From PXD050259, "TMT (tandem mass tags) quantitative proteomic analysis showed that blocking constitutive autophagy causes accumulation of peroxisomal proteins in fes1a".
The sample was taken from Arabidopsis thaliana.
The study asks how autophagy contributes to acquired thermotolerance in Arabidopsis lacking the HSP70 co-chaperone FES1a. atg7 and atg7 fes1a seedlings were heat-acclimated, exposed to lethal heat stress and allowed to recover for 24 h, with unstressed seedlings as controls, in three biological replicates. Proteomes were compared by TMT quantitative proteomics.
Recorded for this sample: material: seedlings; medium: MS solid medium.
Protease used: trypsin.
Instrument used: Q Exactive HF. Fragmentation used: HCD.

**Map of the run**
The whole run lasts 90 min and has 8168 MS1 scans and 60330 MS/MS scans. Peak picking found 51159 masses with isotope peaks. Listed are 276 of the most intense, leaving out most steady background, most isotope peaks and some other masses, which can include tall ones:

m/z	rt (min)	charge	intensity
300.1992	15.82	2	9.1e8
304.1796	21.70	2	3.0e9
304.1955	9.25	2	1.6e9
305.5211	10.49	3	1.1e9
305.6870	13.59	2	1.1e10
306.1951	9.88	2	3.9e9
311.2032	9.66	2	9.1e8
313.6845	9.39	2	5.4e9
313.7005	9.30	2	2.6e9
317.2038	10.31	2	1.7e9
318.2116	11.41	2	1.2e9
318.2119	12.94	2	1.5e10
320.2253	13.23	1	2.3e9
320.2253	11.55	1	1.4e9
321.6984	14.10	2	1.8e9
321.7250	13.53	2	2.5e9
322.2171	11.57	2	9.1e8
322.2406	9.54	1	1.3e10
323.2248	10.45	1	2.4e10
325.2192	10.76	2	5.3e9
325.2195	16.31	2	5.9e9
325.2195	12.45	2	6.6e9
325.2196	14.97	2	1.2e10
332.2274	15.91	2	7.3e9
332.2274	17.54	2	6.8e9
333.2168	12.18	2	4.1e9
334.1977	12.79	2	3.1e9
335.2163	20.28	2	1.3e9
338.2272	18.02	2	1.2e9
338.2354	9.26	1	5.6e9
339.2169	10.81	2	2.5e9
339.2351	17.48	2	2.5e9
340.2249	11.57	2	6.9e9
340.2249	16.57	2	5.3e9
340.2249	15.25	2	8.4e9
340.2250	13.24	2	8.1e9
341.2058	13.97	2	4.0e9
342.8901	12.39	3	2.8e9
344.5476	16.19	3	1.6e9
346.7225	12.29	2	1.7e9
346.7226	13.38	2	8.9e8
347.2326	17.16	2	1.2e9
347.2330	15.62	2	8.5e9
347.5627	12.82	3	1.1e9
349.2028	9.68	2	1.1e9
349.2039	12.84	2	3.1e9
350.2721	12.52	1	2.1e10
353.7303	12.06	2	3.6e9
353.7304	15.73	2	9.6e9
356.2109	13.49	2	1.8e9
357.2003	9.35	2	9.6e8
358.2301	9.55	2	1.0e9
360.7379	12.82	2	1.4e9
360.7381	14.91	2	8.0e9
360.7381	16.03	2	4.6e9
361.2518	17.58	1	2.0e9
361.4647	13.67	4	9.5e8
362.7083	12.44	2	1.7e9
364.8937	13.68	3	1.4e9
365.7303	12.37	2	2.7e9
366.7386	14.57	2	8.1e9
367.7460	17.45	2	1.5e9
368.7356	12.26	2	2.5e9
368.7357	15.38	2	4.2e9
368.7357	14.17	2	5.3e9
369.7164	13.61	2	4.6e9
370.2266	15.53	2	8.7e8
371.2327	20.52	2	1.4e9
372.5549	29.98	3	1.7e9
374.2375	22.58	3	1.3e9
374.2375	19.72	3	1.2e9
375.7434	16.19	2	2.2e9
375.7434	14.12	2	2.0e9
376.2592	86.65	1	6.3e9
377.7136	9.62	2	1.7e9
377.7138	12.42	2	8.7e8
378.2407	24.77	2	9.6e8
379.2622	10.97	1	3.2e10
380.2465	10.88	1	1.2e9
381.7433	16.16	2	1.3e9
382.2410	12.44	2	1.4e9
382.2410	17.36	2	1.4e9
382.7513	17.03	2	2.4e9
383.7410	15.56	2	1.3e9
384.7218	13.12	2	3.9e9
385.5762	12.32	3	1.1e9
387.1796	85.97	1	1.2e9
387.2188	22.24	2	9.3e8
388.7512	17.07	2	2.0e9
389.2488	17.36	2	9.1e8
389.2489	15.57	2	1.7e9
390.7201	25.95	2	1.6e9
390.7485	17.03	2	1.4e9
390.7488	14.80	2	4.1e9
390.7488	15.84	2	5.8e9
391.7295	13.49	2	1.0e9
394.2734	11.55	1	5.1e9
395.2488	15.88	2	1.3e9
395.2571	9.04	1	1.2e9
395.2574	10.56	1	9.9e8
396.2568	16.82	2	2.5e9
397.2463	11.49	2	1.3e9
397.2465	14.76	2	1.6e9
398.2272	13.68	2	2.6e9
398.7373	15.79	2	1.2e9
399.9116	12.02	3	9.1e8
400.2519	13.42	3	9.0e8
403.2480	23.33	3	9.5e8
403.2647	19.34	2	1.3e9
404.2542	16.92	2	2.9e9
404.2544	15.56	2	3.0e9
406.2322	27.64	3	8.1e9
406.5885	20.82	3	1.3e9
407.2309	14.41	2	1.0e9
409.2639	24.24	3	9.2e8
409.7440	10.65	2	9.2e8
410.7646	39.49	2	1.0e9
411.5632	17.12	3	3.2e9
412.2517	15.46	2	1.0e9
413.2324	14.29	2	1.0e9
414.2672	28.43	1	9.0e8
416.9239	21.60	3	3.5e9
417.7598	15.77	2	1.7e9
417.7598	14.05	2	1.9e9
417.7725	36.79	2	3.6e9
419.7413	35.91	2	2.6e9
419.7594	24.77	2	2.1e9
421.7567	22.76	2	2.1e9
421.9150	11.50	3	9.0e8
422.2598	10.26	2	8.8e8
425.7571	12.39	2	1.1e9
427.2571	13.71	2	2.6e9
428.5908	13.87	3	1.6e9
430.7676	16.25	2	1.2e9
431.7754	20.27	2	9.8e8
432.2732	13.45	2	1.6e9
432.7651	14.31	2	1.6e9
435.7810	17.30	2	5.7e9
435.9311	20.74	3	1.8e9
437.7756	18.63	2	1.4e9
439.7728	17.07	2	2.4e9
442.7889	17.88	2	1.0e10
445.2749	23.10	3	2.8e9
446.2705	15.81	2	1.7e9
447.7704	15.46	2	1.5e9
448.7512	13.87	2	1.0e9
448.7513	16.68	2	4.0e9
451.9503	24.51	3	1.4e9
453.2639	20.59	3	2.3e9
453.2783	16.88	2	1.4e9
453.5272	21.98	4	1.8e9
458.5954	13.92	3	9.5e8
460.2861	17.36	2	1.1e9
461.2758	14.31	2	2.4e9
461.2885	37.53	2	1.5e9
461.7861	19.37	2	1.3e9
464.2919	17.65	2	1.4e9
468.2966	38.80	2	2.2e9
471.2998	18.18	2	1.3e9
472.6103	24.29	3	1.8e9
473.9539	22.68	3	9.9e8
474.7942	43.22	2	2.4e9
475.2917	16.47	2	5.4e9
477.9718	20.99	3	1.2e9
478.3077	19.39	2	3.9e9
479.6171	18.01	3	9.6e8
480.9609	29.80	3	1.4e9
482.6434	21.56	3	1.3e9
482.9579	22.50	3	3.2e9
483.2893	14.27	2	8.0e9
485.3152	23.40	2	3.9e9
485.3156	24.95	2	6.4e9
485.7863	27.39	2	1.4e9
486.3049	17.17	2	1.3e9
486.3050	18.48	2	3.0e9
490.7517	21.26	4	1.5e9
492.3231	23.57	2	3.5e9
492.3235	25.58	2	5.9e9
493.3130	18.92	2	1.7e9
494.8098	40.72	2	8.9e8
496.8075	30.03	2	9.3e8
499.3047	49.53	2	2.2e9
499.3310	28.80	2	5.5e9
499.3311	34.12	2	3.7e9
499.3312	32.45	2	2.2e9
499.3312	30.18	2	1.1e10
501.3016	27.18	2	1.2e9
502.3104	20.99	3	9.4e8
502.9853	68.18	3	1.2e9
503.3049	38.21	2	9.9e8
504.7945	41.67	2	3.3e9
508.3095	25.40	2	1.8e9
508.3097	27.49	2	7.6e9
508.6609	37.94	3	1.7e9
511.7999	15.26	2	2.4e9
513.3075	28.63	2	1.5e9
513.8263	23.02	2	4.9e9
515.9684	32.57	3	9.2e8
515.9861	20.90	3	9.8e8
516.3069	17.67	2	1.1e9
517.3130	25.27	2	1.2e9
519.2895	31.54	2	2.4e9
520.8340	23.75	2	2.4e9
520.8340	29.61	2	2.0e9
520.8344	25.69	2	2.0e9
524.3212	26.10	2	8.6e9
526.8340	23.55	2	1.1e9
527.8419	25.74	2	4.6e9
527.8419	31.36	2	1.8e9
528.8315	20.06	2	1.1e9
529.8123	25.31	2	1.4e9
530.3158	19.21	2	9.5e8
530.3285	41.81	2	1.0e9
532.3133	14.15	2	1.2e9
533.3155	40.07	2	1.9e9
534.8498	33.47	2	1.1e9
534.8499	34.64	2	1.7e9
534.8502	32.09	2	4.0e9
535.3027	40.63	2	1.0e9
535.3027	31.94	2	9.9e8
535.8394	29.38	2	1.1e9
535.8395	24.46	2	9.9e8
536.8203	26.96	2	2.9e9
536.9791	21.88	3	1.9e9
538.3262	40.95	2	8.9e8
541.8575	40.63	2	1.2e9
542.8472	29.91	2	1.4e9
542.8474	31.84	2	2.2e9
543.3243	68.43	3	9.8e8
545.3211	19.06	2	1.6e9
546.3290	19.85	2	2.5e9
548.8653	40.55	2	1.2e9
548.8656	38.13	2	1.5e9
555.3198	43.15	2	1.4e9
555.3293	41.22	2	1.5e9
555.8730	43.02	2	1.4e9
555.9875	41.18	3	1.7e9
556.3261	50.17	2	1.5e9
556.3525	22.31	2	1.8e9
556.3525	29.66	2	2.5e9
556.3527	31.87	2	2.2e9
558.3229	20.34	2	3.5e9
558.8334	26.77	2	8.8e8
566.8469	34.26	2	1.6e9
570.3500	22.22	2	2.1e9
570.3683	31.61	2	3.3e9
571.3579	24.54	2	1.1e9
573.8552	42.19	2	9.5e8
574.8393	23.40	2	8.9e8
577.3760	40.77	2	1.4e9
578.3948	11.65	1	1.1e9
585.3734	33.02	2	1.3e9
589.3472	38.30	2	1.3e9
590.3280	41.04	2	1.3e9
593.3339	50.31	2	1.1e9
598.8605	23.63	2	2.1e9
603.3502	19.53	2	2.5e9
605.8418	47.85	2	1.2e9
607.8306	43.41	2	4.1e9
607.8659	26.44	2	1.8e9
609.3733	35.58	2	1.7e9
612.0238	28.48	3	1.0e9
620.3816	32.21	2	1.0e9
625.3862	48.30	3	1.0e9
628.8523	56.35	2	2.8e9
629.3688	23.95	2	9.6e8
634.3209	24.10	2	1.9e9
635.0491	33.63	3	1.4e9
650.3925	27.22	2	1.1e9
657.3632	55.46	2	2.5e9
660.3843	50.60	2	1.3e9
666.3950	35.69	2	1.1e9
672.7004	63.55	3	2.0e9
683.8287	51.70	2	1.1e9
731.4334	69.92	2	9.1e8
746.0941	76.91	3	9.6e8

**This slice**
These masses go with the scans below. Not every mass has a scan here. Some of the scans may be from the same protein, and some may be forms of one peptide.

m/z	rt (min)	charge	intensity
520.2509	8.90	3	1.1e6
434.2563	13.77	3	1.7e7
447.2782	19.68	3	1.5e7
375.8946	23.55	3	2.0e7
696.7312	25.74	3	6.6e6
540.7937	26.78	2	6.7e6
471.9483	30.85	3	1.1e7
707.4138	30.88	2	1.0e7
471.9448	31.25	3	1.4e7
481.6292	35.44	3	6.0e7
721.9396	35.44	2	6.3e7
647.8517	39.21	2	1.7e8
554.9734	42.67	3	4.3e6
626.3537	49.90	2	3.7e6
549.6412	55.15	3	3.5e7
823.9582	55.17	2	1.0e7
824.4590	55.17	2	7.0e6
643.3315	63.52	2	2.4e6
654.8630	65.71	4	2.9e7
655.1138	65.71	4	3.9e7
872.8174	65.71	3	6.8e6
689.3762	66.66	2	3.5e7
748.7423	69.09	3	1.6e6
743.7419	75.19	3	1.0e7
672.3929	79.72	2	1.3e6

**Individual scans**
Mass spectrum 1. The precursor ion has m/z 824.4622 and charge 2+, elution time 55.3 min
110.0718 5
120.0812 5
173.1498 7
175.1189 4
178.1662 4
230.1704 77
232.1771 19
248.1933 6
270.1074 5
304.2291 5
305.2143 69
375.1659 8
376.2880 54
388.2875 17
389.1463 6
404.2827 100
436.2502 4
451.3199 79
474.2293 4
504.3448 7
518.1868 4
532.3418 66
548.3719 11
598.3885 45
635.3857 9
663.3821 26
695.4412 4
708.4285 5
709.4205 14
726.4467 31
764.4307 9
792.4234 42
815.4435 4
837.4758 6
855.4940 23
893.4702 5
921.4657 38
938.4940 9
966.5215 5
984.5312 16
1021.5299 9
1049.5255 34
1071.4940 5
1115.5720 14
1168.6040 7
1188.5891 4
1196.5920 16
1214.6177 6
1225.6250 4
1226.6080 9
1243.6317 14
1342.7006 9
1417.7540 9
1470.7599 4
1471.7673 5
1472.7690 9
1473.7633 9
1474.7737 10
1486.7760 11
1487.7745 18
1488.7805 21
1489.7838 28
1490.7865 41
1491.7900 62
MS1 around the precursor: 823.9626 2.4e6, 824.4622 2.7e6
Assigned peaks: 451.3199 is y_1, 598.3885 is y_2, 726.4467 is y_3, 855.4940 is y_4, 984.5312 is y_5, 1115.5720 is y_6, 1243.6317 is y_7, 404.2827 is b_1, 532.3418 is b_2, 663.3821 is b_3, 792.4234 is b_4, 921.4657 is b_5, 1049.5255 is b_6, 1196.5920 is b_7, 709.4205 is y_3-NH3, 837.4758 is y_4-H2O, 966.5215 is y_5-H2O, 1225.6250 is y_7-H2O, 1226.6080 is y_7-NH3, 376.2880 is a_1, 504.3448 is a_2, 635.3857 is a_3, 764.4307 is a_4, 893.4702 is a_5, 1021.5299 is a_6, 1168.6040 is a_7, 815.4435 is precursor-NH3(2+), 389.1463 is int QME, 120.0812 is imm(F), 305.2143 is cleaved tag
Proposed peptide: [+304.2071]-VQMEEQFK[+304.2071] with an M+1 precursor, 99%

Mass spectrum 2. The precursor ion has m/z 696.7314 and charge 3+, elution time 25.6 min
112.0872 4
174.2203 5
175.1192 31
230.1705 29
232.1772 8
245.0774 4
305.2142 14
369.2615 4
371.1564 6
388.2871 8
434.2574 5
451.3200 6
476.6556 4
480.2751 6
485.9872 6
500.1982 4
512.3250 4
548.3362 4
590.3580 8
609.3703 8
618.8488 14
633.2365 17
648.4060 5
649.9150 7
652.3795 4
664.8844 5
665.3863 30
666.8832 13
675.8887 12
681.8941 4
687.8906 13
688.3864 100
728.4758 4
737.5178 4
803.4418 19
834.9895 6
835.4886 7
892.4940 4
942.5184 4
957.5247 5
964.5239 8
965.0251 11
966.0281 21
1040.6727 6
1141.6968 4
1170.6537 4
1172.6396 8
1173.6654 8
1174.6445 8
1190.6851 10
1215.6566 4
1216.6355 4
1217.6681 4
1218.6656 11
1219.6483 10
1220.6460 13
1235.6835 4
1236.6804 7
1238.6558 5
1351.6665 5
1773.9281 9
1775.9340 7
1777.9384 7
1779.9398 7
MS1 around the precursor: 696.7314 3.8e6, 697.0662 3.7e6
Assigned peaks: 633.2365 is y_6, 1351.6665 is y_11, 737.5178 is b_1, 369.2615 is b_1(2+), 512.3250 is b_5(2+), 728.4758 is b_6(2+), 245.0774 is y_2-H2O, 305.2142 is cleaved tag
Proposed peptide: [+304.2071]-K[+304.2071]AGASK[+304.2071]PSADED, 90%

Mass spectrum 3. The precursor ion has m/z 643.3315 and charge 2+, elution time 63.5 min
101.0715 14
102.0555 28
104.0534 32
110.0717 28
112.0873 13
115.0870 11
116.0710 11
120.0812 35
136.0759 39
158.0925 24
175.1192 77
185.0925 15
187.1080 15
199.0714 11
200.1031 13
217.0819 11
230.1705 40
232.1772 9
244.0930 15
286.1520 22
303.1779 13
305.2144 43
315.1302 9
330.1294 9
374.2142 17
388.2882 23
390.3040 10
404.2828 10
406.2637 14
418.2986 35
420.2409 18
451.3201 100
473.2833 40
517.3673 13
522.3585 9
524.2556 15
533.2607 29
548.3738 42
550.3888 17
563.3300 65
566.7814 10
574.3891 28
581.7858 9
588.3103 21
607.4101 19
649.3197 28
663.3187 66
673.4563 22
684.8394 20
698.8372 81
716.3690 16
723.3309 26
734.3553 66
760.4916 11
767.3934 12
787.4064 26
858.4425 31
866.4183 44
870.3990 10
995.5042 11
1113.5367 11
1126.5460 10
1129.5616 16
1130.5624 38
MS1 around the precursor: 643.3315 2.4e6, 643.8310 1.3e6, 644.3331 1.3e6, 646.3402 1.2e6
Assigned peaks: 175.1192 is y_1, 303.1779 is y_3, 563.3300 is y_5, 866.4183 is y_8, 420.2409 is b_1, 723.3309 is b_4, 870.3990 is b_5, 158.0925 is y_1-NH3, 286.1520 is y_3-NH3, 104.0534 is imm(M), 112.0873 is imm(R-NH3), 120.0812 is imm(F), 305.2144 is cleaved tag
Proposed peptide: [+304.2071]-DMGDFLGAR, 98%

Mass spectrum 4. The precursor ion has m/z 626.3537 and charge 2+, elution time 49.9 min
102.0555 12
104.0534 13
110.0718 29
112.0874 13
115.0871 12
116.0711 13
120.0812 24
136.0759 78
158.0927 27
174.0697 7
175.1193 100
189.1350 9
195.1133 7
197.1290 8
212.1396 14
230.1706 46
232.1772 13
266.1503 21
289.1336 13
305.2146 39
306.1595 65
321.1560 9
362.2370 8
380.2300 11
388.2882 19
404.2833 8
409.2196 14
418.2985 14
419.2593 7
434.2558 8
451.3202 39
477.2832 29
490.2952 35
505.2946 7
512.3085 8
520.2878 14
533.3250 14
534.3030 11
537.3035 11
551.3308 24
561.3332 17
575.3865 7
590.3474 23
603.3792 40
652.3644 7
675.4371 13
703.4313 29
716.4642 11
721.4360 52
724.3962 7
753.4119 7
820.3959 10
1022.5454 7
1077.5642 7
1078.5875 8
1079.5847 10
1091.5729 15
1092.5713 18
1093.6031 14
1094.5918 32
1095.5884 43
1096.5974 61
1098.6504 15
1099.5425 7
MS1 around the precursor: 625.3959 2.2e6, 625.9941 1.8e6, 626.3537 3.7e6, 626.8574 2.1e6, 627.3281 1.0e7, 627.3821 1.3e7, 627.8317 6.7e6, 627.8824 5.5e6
Assigned peaks: 175.1193 is y_1, 306.1595 is y_2, 362.2370 is b_1, 419.2593 is b_2, 490.2952 is b_3, 603.3792 is b_4, 716.4642 is b_5, 158.0927 is y_1-NH3, 289.1336 is y_2-NH3, 575.3865 is a_4, 102.0555 is imm(E), 104.0534 is imm(M), 112.0874 is imm(R-NH3), 305.2146 is cleaved tag
Proposed peptide: [+304.2071]-GGAIITEMR, 99%

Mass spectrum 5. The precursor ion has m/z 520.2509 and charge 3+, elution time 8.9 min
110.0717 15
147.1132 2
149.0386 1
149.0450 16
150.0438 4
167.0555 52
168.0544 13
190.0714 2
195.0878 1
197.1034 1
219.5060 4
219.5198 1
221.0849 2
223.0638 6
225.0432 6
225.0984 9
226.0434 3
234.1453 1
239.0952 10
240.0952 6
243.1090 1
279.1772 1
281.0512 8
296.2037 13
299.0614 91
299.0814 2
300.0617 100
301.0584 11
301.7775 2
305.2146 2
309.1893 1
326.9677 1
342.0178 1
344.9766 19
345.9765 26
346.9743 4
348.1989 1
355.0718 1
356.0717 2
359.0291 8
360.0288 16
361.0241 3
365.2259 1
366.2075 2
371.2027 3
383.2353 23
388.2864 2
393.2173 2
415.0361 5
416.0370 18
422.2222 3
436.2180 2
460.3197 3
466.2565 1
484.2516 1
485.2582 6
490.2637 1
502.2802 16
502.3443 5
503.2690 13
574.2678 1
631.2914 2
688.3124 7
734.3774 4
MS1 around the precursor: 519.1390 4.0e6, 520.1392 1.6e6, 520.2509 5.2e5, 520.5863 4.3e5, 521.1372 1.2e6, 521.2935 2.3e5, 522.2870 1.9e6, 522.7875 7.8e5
Assigned peaks: 574.2678 is y_8, 631.2914 is y_9, 688.3124 is y_10, 734.3774 is b_7, 436.2180 is b_8(2+), 110.0717 is imm(H), 305.2146 is cleaved tag
Proposed peptide: [+304.2071]-GSGGGGGHGGGGGGGGGR, 60%; else another sequence or form, 40%

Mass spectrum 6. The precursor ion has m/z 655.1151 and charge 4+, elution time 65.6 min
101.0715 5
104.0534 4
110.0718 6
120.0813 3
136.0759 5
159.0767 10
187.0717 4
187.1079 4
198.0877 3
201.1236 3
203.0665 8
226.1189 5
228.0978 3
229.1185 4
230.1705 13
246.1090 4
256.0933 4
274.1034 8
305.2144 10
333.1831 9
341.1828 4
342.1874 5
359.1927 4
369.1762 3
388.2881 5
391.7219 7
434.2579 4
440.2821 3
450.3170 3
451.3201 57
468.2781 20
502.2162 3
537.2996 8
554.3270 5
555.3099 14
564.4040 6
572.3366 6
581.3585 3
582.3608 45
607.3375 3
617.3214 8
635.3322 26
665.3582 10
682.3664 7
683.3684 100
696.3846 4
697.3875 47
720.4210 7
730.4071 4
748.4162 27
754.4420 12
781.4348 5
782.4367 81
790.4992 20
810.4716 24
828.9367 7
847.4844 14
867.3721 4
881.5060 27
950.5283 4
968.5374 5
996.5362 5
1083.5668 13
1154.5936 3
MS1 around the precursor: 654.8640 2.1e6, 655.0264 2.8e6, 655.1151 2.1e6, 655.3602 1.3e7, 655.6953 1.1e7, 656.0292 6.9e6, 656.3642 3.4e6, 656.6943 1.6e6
Assigned peaks: 451.3201 is y_1, 564.4040 is y_2, 790.4992 is y_4, 828.9367 is y_11(2+), 434.2579 is b_1, 635.3322 is b_4, 748.4162 is b_5, 847.4844 is b_6, 1083.5668 is b_17(2+), 617.3214 is b_4-H2O, 730.4071 is b_5-H2O, 607.3375 is a_4, 720.4210 is a_5, 101.0715 is imm(Q), 110.0718 is imm(H), 120.0813 is imm(F), 305.2144 is cleaved tag
Proposed peptide: [+304.2071]-EGGSIVLPQNEFNHPELK[+304.2071] with an M+1 precursor, 90%

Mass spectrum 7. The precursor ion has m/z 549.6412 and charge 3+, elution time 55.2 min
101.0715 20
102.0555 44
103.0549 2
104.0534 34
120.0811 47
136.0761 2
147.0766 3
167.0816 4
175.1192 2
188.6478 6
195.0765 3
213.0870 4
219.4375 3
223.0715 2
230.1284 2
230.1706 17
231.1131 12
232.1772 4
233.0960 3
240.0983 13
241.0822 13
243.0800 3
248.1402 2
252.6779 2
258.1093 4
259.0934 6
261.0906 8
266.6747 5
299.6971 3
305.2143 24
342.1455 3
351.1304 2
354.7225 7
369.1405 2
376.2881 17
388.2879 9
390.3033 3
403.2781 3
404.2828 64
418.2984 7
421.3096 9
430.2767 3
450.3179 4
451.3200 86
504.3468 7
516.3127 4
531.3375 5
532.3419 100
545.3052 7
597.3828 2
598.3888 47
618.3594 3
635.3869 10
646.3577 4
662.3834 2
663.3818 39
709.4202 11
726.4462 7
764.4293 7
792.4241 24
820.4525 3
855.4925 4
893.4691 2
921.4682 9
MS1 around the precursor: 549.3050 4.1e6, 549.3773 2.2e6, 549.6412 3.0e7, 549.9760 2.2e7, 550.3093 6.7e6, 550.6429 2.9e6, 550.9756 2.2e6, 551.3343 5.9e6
Assigned peaks: 451.3200 is y_1, 598.3888 is y_2, 299.6971 is y_2(2+), 726.4462 is y_3, 855.4925 is y_4, 404.2828 is b_1, 532.3419 is b_2, 663.3818 is b_3, 792.4241 is b_4, 921.4682 is b_5, 709.4202 is y_3-NH3, 646.3577 is b_3-NH3, 376.2881 is a_1, 504.3468 is a_2, 635.3869 is a_3, 764.4293 is a_4, 893.4691 is a_5, 233.0960 is int ME-CO, 240.0983 is int EQ-H2O, 241.0822 is int EE-H2O, 243.0800 is int ME-H2O, 258.1093 is int EQ, 259.0934 is int EE, 261.0906 is int ME, 101.0715 is imm(Q), 102.0555 is imm(E), 104.0534 is imm(M), 120.0811 is imm(F), 305.2143 is cleaved tag
Proposed peptide: [+304.2071]-VQMEEQFK[+304.2071], 99%

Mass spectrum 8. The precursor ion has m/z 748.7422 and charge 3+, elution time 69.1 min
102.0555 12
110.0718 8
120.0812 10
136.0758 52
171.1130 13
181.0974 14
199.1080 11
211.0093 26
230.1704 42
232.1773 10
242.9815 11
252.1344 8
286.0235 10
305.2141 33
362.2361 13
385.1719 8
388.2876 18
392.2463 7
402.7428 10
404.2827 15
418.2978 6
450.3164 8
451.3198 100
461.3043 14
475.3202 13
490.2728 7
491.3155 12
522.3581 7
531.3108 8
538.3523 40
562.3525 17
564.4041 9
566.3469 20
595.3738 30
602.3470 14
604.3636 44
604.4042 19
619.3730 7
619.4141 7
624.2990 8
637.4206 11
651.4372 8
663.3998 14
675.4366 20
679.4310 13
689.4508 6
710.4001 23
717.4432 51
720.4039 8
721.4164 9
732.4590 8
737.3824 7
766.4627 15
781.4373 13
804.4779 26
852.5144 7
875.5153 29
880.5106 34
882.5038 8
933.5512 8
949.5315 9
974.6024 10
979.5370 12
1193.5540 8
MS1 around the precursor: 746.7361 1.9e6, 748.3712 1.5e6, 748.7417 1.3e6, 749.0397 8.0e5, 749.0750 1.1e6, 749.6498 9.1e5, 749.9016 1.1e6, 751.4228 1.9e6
Assigned peaks: 451.3198 is y_1, 566.3469 is y_2, 679.4310 is y_3, 766.4627 is y_4, 392.2463 is b_1, 491.3155 is b_2, 604.4042 is b_3, 675.4366 is b_4, 804.4779 is b_5, 875.5153 is b_6, 102.0555 is imm(E), 305.2141 is cleaved tag
Proposed peptide: [+304.2071]-SVLAEAVNM[+15.9949]DGASLDK[+304.2071], 99%

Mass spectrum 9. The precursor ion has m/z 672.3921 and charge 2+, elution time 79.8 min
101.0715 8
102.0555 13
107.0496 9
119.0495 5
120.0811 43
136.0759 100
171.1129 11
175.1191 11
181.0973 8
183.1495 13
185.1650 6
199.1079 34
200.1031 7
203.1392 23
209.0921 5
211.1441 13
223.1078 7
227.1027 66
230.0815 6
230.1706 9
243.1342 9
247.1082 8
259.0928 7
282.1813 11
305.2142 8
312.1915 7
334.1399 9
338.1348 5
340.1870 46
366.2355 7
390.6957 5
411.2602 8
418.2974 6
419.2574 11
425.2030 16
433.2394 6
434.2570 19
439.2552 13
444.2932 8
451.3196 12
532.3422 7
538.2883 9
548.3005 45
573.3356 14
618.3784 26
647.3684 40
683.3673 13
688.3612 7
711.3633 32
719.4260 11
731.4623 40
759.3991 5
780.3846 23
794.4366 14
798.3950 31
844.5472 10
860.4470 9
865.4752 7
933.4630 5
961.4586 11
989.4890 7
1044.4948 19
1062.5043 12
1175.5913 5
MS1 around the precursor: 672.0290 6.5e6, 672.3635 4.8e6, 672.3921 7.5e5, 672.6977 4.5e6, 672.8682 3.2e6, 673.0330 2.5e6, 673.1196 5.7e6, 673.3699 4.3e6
Assigned peaks: no ion series assigned
Proposed peptide: no confident match
Several fragments fit a peptide of similar m/z: [+304.2071]-NIDFAQAAGLPLAIETADEGLVR, 4+, precursor 672.87. Ions: 175.1191 is y_1, 444.2932 is y_4, 532.3422 is b_2, 573.3356 is y_5, 647.3684 is b_3, 688.3612 is y_6, 759.3991 is y_7, 794.4366 is b_4, 860.4470 is y_8, 865.4752 is b_5, 989.4890 is y_9

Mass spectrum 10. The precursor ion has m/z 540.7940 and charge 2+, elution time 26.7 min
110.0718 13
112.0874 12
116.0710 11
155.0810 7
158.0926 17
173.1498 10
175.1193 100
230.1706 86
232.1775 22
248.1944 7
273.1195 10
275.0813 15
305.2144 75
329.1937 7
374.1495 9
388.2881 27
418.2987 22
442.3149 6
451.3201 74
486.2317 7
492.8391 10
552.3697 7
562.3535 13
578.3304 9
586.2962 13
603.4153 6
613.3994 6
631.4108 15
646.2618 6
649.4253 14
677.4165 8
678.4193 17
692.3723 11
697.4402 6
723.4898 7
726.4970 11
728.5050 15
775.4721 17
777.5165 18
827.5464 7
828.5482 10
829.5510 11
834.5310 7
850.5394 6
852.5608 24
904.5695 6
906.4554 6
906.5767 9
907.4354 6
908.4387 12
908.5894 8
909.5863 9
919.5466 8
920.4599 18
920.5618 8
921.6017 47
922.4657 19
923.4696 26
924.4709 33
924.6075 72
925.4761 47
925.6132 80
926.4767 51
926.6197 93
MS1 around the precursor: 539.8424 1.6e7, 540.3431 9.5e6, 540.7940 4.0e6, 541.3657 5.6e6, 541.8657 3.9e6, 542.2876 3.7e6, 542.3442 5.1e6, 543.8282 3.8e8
Assigned peaks: no ion series assigned
Proposed peptide: no confident match

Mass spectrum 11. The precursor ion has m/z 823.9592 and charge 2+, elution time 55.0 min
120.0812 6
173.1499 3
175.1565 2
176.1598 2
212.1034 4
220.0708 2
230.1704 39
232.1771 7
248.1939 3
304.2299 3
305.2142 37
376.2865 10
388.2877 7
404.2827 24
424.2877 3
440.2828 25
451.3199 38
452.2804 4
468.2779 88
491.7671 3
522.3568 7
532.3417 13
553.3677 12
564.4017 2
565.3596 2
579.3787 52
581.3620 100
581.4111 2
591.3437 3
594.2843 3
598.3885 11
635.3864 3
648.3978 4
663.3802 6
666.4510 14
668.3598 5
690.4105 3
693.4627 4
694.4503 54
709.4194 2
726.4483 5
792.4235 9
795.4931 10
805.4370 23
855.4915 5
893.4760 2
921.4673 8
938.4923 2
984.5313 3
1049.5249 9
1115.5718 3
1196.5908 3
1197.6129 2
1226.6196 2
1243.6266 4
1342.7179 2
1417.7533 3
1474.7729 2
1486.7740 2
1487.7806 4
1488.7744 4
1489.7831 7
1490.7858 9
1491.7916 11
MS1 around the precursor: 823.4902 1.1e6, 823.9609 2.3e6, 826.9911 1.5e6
The same neutral mass as scan 7, at another charge and at about the same time. The peaks in common include that scan's b_2, b_3, b_4, b_5, y_1, y_2, y_3 and y_4.
Assigned peaks: 451.3199 is y_1, 598.3885 is y_2, 726.4483 is y_3, 855.4915 is y_4, 984.5313 is y_5, 1115.5718 is y_6, 1243.6266 is y_7, 404.2827 is b_1, 532.3417 is b_2, 663.3802 is b_3, 792.4235 is b_4, 921.4673 is b_5, 1049.5249 is b_6, 1196.5908 is b_7, 581.3620 is y_2-NH3, 709.4194 is y_3-NH3, 376.2865 is a_1, 635.3864 is a_3, 893.4760 is a_5, 120.0812 is imm(F), 305.2142 is cleaved tag
Proposed peptide: [+304.2071]-VQMEEQFK[+304.2071], 99%

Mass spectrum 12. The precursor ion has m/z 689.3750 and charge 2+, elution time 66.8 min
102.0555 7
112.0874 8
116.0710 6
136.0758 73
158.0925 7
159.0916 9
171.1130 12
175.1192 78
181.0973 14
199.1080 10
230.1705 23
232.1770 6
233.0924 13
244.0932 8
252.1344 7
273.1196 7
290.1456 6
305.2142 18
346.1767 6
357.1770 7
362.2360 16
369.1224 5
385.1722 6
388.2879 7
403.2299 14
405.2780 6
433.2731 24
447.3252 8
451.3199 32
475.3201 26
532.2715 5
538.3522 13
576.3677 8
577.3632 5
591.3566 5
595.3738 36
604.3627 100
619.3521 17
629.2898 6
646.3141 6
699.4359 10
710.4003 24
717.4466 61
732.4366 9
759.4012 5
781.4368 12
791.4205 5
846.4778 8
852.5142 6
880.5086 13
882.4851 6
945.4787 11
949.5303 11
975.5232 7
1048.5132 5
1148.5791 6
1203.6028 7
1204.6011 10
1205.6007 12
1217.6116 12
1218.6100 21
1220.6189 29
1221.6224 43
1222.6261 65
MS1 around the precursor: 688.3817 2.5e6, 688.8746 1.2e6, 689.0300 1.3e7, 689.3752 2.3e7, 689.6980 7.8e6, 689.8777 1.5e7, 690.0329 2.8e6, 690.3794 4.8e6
Assigned peaks: 175.1192 is y_1, 290.1456 is y_2, 403.2299 is y_3, 532.2715 is y_4, 646.3141 is y_5, 759.4012 is y_6, 945.4787 is y_7, 433.2731 is b_1, 619.3521 is b_2, 732.4366 is b_3, 846.4778 is b_4, 975.5232 is b_5, 158.0925 is y_1-NH3, 273.1196 is y_2-NH3, 629.2898 is y_5-NH3, 405.2780 is a_1, 591.3566 is a_2, 357.1770 is int LNE, 102.0555 is imm(E), 112.0874 is imm(R-NH3), 159.0916 is imm(W), 305.2142 is cleaved tag
Proposed peptide: [+304.2071]-QWLNEIDR, 99%

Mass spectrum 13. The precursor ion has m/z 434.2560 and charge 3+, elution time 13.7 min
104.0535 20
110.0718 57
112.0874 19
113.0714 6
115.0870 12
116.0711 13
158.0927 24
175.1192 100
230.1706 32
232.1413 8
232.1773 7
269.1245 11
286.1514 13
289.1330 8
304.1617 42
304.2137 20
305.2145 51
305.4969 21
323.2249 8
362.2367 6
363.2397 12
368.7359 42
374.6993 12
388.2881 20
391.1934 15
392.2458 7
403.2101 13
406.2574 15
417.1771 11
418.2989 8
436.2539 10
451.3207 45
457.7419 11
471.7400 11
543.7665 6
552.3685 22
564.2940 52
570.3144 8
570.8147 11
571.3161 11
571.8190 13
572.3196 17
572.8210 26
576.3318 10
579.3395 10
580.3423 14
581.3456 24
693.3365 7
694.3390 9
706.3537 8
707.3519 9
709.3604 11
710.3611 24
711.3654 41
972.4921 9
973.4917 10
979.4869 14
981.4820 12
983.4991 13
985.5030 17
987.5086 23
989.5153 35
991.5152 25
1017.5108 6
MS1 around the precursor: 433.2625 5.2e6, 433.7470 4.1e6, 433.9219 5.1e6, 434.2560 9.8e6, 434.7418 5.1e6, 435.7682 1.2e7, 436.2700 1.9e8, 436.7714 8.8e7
Assigned peaks: no ion series assigned
Proposed peptide: unknown

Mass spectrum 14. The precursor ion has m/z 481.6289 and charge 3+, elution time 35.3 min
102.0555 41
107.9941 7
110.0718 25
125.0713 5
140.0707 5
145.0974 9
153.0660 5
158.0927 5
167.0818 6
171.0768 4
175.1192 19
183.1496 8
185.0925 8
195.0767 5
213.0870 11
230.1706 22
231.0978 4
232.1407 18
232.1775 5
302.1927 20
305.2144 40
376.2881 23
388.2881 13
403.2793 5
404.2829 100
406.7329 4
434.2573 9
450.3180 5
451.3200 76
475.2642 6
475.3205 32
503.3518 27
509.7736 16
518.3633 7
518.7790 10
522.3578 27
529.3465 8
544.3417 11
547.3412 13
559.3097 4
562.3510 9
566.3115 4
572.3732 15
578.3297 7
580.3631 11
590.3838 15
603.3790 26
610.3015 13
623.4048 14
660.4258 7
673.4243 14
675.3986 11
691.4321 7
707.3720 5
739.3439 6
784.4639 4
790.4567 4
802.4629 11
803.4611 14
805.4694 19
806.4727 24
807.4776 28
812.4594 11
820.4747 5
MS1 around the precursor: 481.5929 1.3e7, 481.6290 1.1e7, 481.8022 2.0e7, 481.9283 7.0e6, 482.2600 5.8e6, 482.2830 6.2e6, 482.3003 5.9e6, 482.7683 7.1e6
Assigned peaks: 451.3200 is y_1, 522.3578 is y_2, 623.4048 is y_3, 404.2829 is b_1, 503.3518 is b_2, 590.3838 is b_3, 691.4321 is b_4, 820.4747 is b_5, 572.3732 is b_3-H2O, 673.4243 is b_4-H2O, 802.4629 is b_5-H2O, 376.2881 is a_1, 102.0555 is imm(E), 305.2144 is cleaved tag
Proposed peptide: [+304.2071]-VVSTETAK[+304.2071], 99%

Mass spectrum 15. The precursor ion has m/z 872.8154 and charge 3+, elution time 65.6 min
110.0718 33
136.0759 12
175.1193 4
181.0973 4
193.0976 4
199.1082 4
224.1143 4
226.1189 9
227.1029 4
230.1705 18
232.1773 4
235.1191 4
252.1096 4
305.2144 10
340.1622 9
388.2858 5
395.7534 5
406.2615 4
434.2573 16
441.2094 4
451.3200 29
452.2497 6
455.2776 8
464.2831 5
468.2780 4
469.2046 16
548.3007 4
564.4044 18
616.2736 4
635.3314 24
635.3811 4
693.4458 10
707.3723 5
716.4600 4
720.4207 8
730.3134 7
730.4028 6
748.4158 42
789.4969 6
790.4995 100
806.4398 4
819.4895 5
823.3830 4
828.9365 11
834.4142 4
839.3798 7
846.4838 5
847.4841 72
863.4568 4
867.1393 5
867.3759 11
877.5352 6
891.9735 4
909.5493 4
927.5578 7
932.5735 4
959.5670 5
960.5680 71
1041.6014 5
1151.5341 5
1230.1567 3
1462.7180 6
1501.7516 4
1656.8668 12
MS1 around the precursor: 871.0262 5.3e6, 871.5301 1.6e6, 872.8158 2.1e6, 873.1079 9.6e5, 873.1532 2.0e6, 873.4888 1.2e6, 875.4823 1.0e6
Assigned peaks: 451.3200 is y_1, 564.4044 is y_2, 693.4458 is y_3, 790.4995 is y_4, 395.7534 is y_4(2+), 927.5578 is y_5, 464.2831 is y_5(2+), 1041.6014 is y_6, 1656.8668 is y_11, 828.9365 is y_11(2+), 434.2573 is b_1, 548.3007 is b_3, 635.3314 is b_4, 748.4158 is b_5, 847.4841 is b_6, 960.5680 is b_7, 909.5493 is y_5-H2O, 455.2776 is y_5-H2O(2+), 707.3723 is y_9-H2O(2+), 730.4028 is b_5-H2O, 406.2615 is a_1, 720.4207 is a_5, 819.4895 is a_6, 932.5735 is a_7, 867.1393 is precursor-NH3(3+), 199.1082 is int PE-CO, 224.1143 is int NH-CO, 226.1189 is int PQ, 227.1029 is int PE, 235.1191 is int HP, 252.1096 is int NH, 340.1622 is int PQN, 469.2046 is int PQNE, 616.2736 is int PQNEF, 730.3134 is int PQNEFN, 110.0718 is imm(H), 305.2144 is cleaved tag
Proposed peptide: [+304.2071]-EGGSIVLPQNEFNHPELK[+304.2071], 99%
Probably mixed in: [+304.2071]-M[+15.9949]PSAVGYQPTLSTEMGTLQER, 3+, precursor 872.77. Ions: 175.1193 is y_1, 806.4398 is b_5, 834.4142 is y_7, 863.4568 is b_6, 1151.5341 is y_10, 1462.7180 is y_13

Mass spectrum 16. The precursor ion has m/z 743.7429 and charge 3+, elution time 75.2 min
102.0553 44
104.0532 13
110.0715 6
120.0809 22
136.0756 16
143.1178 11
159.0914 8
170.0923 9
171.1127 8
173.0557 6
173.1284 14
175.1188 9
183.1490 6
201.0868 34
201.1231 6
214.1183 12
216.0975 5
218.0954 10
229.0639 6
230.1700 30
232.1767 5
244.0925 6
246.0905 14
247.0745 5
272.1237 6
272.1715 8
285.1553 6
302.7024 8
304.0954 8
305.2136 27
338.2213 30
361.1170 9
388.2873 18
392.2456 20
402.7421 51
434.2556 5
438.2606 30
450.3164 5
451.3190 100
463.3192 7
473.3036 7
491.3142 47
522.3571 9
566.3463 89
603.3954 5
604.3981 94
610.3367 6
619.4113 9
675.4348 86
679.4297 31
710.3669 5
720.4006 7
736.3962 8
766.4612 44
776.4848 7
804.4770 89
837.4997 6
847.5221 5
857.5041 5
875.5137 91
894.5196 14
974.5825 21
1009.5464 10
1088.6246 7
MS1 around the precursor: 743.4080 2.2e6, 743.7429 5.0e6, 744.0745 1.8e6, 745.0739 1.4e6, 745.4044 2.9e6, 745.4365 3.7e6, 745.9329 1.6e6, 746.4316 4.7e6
Assigned peaks: 451.3190 is y_1, 566.3463 is y_2, 679.4297 is y_3, 766.4612 is y_4, 837.4997 is y_5, 894.5196 is y_6, 1009.5464 is y_7, 392.2456 is b_1, 491.3142 is b_2, 604.3981 is b_3, 675.4348 is b_4, 804.4770 is b_5, 875.5137 is b_6, 974.5825 is b_7, 1088.6246 is b_8, 473.3036 is b_2-H2O, 857.5041 is b_6-H2O, 463.3192 is a_2, 776.4848 is a_5, 847.5221 is a_6, 143.1178 is int AV-CO, 171.1127 is int AV, 173.0557 is int DG, 173.1284 is int SL-CO, 201.0868 is int AE, 201.1231 is int SL, 214.1183 is int VN, 216.0975 is int GAS, 218.0954 is int NM-CO, 244.0925 is int DGA, 246.0905 is int NM, 247.0745 is int MD, 272.1237 is int AEA, 285.1553 is int AVN, 304.0954 is int MDG, 361.1170 is int NMD, 102.0553 is imm(E), 104.0532 is imm(M), 305.2136 is cleaved tag
Proposed peptide: [+304.2071]-SVLAEAVNMDGASLDK[+304.2071] with an M+1 precursor, 99%

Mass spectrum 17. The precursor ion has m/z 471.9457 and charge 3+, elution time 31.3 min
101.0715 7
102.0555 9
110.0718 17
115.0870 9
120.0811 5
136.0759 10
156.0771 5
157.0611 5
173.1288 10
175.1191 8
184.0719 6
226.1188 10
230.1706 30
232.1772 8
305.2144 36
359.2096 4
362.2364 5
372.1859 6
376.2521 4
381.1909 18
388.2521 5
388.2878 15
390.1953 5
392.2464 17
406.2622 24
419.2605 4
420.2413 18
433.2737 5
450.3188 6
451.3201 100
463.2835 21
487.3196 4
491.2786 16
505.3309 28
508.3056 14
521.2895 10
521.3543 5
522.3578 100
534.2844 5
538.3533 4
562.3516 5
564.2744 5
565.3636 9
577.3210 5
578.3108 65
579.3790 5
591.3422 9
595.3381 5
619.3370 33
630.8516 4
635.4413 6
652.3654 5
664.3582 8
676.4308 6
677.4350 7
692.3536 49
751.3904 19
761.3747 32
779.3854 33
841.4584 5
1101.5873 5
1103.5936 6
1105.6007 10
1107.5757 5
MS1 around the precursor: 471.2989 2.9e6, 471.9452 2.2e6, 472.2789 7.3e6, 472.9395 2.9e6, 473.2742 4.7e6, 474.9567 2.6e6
Assigned peaks: 451.3201 is y_1, 522.3578 is y_2, 635.4413 is y_3, 406.2622 is b_1, 463.2835 is b_2, 578.3108 is b_3, 692.3536 is b_4, 779.3854 is b_5, 505.3309 is y_2-NH3, 761.3747 is b_5-H2O, 664.3582 is a_4, 751.3904 is a_5, 305.2144 is cleaved tag
Proposed peptide: [+304.2071]-TGDNSLAK[+304.2071], 99%

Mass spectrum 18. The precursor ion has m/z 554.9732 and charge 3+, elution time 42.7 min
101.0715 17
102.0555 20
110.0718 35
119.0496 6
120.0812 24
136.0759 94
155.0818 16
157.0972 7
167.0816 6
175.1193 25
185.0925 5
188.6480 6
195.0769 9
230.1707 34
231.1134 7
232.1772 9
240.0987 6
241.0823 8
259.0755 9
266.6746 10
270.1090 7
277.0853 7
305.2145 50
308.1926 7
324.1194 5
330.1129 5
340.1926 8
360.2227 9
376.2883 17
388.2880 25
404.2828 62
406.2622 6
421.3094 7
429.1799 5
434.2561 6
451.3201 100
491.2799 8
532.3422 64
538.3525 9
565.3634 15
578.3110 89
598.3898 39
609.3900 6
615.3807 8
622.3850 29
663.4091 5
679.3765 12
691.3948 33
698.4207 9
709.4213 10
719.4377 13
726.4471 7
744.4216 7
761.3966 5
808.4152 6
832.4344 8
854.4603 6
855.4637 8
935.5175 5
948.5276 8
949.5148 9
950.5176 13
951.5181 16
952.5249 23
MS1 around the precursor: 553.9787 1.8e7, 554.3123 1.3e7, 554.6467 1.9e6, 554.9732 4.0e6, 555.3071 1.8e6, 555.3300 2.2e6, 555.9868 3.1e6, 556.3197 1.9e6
Against scan 11, the neutral mass is about 15.99 Da heavier. The peaks in common include scan 11's b_1, b_2, y_1, y_2 and y_3. Shifted by that mass: that scan's b_3 to 679.3765, b_4 to 808.4152.
Assigned peaks: 451.3201 is y_1, 598.3898 is y_2, 726.4471 is y_3, 404.2828 is b_1, 532.3422 is b_2, 679.3765 is b_3, 808.4152 is b_4, 709.4213 is y_3-NH3, 615.3807 is b_3-CH4SO, 744.4216 is b_4-CH4SO, 376.2883 is a_1, 101.0715 is imm(Q), 102.0555 is imm(E), 120.0812 is imm(F), 305.2145 is cleaved tag
Proposed peptide: [+304.2071]-VQM[+15.9949]EEQFK[+304.2071], 99%
Probably mixed in: [+304.2071]-TGDIYSPGNK[+304.2071], 3+, precursor 553.98. Ions: 565.3634 is y_2, 578.3110 is b_3, 622.3850 is y_3, 691.3948 is b_4, 719.4377 is y_4, 854.4603 is b_5

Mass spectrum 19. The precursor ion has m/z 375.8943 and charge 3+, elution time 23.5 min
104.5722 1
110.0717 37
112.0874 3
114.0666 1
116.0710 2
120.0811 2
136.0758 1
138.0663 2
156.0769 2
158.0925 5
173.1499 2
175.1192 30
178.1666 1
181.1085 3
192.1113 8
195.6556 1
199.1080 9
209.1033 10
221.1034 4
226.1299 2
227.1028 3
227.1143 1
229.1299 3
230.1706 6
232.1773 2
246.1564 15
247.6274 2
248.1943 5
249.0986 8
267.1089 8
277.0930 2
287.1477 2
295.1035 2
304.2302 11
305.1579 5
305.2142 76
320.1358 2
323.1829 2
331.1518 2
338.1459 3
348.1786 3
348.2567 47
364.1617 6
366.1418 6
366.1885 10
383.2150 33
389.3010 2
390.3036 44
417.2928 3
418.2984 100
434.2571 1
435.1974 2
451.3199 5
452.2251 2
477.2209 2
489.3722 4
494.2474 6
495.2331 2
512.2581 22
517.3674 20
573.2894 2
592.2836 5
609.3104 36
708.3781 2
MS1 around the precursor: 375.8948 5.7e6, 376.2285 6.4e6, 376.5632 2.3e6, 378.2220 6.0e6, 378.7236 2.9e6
Assigned peaks: 175.1192 is y_1, 246.1564 is y_2, 383.2150 is y_3, 192.1113 is y_3(2+), 512.2581 is y_4, 609.3104 is y_5, 305.1579 is y_5(2+), 708.3781 is y_6, 418.2984 is b_1, 517.3674 is b_2, 158.0925 is y_1-NH3, 229.1299 is y_2-NH3, 366.1885 is y_3-NH3, 494.2474 is y_4-H2O, 495.2331 is y_4-NH3, 247.6274 is y_4-H2O(2+), 592.2836 is y_5-NH3, 390.3036 is a_1, 489.3722 is a_2, 181.1085 is int HA-CO, 199.1080 is int PE-CO, 209.1033 is int HA, 227.1028 is int PE, 249.0986 is int EH-H2O, 267.1089 is int EH, 320.1358 is int EHA-H2O, 338.1459 is int EHA, 364.1617 is int PEH, 435.1974 is int PEHA, 110.0717 is imm(H), 112.0874 is imm(R-NH3), 305.2142 is cleaved tag
Proposed peptide: [+304.2071]-LVPEHAR, 98%

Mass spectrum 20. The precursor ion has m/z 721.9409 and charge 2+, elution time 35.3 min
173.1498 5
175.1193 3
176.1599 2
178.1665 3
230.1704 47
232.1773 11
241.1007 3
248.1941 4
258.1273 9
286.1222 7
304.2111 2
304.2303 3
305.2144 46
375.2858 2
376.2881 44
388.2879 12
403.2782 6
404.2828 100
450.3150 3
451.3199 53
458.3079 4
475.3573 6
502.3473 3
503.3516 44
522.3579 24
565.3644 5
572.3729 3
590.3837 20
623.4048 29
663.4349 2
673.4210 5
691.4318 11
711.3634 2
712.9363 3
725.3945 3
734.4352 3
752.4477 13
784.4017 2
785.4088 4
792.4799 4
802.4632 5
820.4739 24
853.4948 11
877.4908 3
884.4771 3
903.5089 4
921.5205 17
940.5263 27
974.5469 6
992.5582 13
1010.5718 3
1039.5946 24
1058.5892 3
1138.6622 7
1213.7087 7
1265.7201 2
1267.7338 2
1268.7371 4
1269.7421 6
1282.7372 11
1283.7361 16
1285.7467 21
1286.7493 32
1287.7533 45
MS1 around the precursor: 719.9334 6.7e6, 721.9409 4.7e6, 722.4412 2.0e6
The same neutral mass as scan 14, at another charge and at about the same time. Shared peaks include scan 14's b_1, b_2, b_3, b_4, b_5, y_1, y_2 and y_3.
Assigned peaks: 451.3199 is y_1, 522.3579 is y_2, 623.4048 is y_3, 752.4477 is y_4, 853.4948 is y_5, 940.5263 is y_6, 1039.5946 is y_7, 404.2828 is b_1, 503.3516 is b_2, 590.3837 is b_3, 691.4318 is b_4, 820.4739 is b_5, 921.5205 is b_6, 992.5582 is b_7, 734.4352 is y_4-H2O, 572.3729 is b_3-H2O, 673.4210 is b_4-H2O, 802.4632 is b_5-H2O, 903.5089 is b_6-H2O, 974.5469 is b_7-H2O, 376.2881 is a_1, 475.3573 is a_2, 663.4349 is a_4, 792.4799 is a_5, 712.9363 is precursor-H2O(2+), 305.2144 is cleaved tag
Proposed peptide: [+304.2071]-VVSTETAK[+304.2071], 99%

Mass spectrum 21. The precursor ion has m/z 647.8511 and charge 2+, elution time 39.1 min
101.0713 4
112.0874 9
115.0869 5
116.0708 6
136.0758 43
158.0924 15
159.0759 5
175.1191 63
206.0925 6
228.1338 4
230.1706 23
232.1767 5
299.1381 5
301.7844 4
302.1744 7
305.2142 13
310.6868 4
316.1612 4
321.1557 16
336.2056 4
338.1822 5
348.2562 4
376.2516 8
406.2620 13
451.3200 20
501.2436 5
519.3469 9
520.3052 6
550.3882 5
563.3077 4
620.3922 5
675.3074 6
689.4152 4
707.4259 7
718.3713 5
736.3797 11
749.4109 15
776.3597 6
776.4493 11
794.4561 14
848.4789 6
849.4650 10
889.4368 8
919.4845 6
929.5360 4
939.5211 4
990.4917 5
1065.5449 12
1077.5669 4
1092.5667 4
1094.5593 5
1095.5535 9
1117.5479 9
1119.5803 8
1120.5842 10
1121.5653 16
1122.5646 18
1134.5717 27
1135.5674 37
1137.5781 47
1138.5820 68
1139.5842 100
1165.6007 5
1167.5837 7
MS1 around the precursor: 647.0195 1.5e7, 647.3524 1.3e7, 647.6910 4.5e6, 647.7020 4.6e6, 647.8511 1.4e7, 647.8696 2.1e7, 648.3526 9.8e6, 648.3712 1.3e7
Assigned peaks: 175.1191 is y_1, 338.1822 is y_2, 501.2436 is y_3, 675.3074 is y_5, 776.3597 is y_6, 889.4368 is y_7, 406.2620 is b_1, 519.3469 is b_2, 620.3922 is b_3, 707.4259 is b_4, 794.4561 is b_5, 1120.5842 is b_7, 158.0924 is y_1-NH3, 321.1557 is y_2-NH3, 689.4152 is b_4-H2O, 776.4493 is b_5-H2O, 939.5211 is b_6-H2O, 112.0874 is imm(R-NH3), 136.0758 is imm(Y), 305.2142 is cleaved tag
Proposed peptide: [+304.2071]-TITSSYYR, 80%; else [+304.2071]-TLTSSYYR, 20%

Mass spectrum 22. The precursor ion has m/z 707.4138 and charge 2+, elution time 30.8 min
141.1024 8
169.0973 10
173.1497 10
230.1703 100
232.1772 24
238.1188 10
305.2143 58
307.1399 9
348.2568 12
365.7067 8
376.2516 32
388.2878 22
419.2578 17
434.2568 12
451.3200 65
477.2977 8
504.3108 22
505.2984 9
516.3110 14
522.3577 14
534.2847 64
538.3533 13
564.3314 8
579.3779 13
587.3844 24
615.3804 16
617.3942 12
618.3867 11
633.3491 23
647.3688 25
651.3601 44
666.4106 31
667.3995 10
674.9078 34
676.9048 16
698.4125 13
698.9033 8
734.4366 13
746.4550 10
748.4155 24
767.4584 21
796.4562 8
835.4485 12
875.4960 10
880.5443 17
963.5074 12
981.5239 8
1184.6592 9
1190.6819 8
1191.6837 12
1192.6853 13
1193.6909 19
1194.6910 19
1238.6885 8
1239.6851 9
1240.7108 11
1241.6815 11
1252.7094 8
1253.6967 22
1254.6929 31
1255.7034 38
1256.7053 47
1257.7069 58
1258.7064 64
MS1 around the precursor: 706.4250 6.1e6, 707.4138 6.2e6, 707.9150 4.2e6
Assigned peaks: 451.3200 is y_1, 579.3779 is y_2, 666.4106 is y_3, 767.4584 is y_4, 880.5443 is y_5, 419.2578 is b_1, 534.2847 is b_2, 647.3688 is b_3, 748.4155 is b_4, 835.4485 is b_5, 963.5074 is b_6, 698.4125 is precursor-H2O(2+), 698.9033 is precursor-NH3(2+), 305.2143 is cleaved tag
Proposed peptide: [+304.2071]-NDLTSQK[+304.2071], 99%

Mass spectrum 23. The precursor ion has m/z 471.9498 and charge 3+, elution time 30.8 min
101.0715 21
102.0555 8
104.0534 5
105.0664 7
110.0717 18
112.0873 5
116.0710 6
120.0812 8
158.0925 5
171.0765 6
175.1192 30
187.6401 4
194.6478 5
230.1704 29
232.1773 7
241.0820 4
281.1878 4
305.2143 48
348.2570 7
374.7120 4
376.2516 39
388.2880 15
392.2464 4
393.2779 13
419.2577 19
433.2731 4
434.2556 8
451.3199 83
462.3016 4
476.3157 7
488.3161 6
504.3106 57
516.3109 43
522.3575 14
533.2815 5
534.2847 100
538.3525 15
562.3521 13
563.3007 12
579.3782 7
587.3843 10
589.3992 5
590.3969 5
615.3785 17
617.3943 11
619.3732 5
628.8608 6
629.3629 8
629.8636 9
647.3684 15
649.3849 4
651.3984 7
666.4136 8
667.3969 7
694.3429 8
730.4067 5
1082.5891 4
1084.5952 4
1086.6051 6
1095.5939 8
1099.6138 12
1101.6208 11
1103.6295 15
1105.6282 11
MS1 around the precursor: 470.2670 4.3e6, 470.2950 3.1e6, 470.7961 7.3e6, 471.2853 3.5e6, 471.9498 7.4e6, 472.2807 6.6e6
The same neutral mass as scan 22, at another charge and at about the same time. Shared peaks include scan 22's b_1, b_2, b_3, y_1, y_2 and y_3.
Assigned peaks: 451.3199 is y_1, 579.3782 is y_2, 666.4136 is y_3, 419.2577 is b_1, 534.2847 is b_2, 647.3684 is b_3, 562.3521 is y_2-NH3, 649.3849 is y_3-NH3, 629.3629 is b_3-H2O, 730.4067 is b_4-H2O, 619.3732 is a_3, 101.0715 is imm(Q), 305.2143 is cleaved tag
Proposed peptide: [+304.2071]-NDLTSQK[+304.2071], 90%

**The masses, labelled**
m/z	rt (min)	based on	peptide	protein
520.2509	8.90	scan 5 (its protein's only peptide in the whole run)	[+304.2071]-GSGGGGGHGGGGGGGGGR (uncertain)	Glycine-rich protein (A0A178USH6), if the peptide is right (rests on one peptide)
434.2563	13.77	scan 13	not assigned	-
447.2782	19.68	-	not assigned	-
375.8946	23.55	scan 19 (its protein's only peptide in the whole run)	[+304.2071]-LVPEHAR	Glycinamide ribonucleotide synthetase (A0A7G2DVM2) (or a close relative) (rests on one peptide)
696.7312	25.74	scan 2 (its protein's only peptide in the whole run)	[+304.2071]-K[+304.2071]AGASK[+304.2071]PSADED	At3g20670 (rests on one peptide)
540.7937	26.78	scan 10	not assigned	-
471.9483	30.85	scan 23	[+304.2071]-NDLTSQK[+304.2071]	RABD2B
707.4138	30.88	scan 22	[+304.2071]-NDLTSQK[+304.2071]	RABD2B
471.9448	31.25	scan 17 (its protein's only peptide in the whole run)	[+304.2071]-TGDNSLAK[+304.2071]	ABCI6 (rests on one peptide)
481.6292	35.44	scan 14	[+304.2071]-VVSTETAK[+304.2071]	RABD2B (or a close relative)
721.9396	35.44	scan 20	[+304.2071]-VVSTETAK[+304.2071]	RABD2B (or a close relative)
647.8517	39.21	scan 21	[+304.2071]-TITSSYYR (I or L uncertain)	RABD2B (or a close relative)
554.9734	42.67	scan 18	[+304.2071]-VQM[+15.9949]EEQFK[+304.2071]	TIF3K1
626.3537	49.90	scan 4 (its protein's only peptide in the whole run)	[+304.2071]-GGAIITEMR	Uncharacterized protein F8M21_160 (Q9LXF5) (rests on one peptide)
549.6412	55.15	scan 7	[+304.2071]-VQMEEQFK[+304.2071]	TIF3K1
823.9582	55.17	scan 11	[+304.2071]-VQMEEQFK[+304.2071]	TIF3K1
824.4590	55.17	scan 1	[+304.2071]-VQMEEQFK[+304.2071] with an M+1 precursor	TIF3K1
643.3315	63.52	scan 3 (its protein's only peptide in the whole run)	[+304.2071]-DMGDFLGAR	At5g37990 (rests on one peptide)
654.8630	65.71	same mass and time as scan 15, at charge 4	[+304.2071]-EGGSIVLPQNEFNHPELK[+304.2071]	TIF3K1
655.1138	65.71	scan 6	[+304.2071]-EGGSIVLPQNEFNHPELK[+304.2071] with an M+1 precursor	TIF3K1
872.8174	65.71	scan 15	[+304.2071]-EGGSIVLPQNEFNHPELK[+304.2071]	TIF3K1
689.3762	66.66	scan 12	[+304.2071]-QWLNEIDR	RABD2B (or a close relative)
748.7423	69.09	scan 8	[+304.2071]-SVLAEAVNM[+15.9949]DGASLDK[+304.2071]	TIF3K1
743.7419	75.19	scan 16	[+304.2071]-SVLAEAVNMDGASLDK[+304.2071] with an M+1 precursor	TIF3K1
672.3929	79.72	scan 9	not assigned	-

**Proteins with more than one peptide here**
- Scans 1, 6, 7, 8, 11, 15, 16 and 18: 3 peptides of Eukaryotic translation initiation factor 3 subunit K (TIF3K1, Q9SZA3). These scans cover residues 95-102, 158-173 and 189-206 of its 226 residues.
- Scans 12, 14, 20, 21, 22 and 23: 4 peptides of Ras-related protein RABD2b (RABD2B, Q9FPJ4). These scans cover residues 72-79, 101-108 and 123-137 of its 202 residues. 3 of the peptides could also come from a close relative.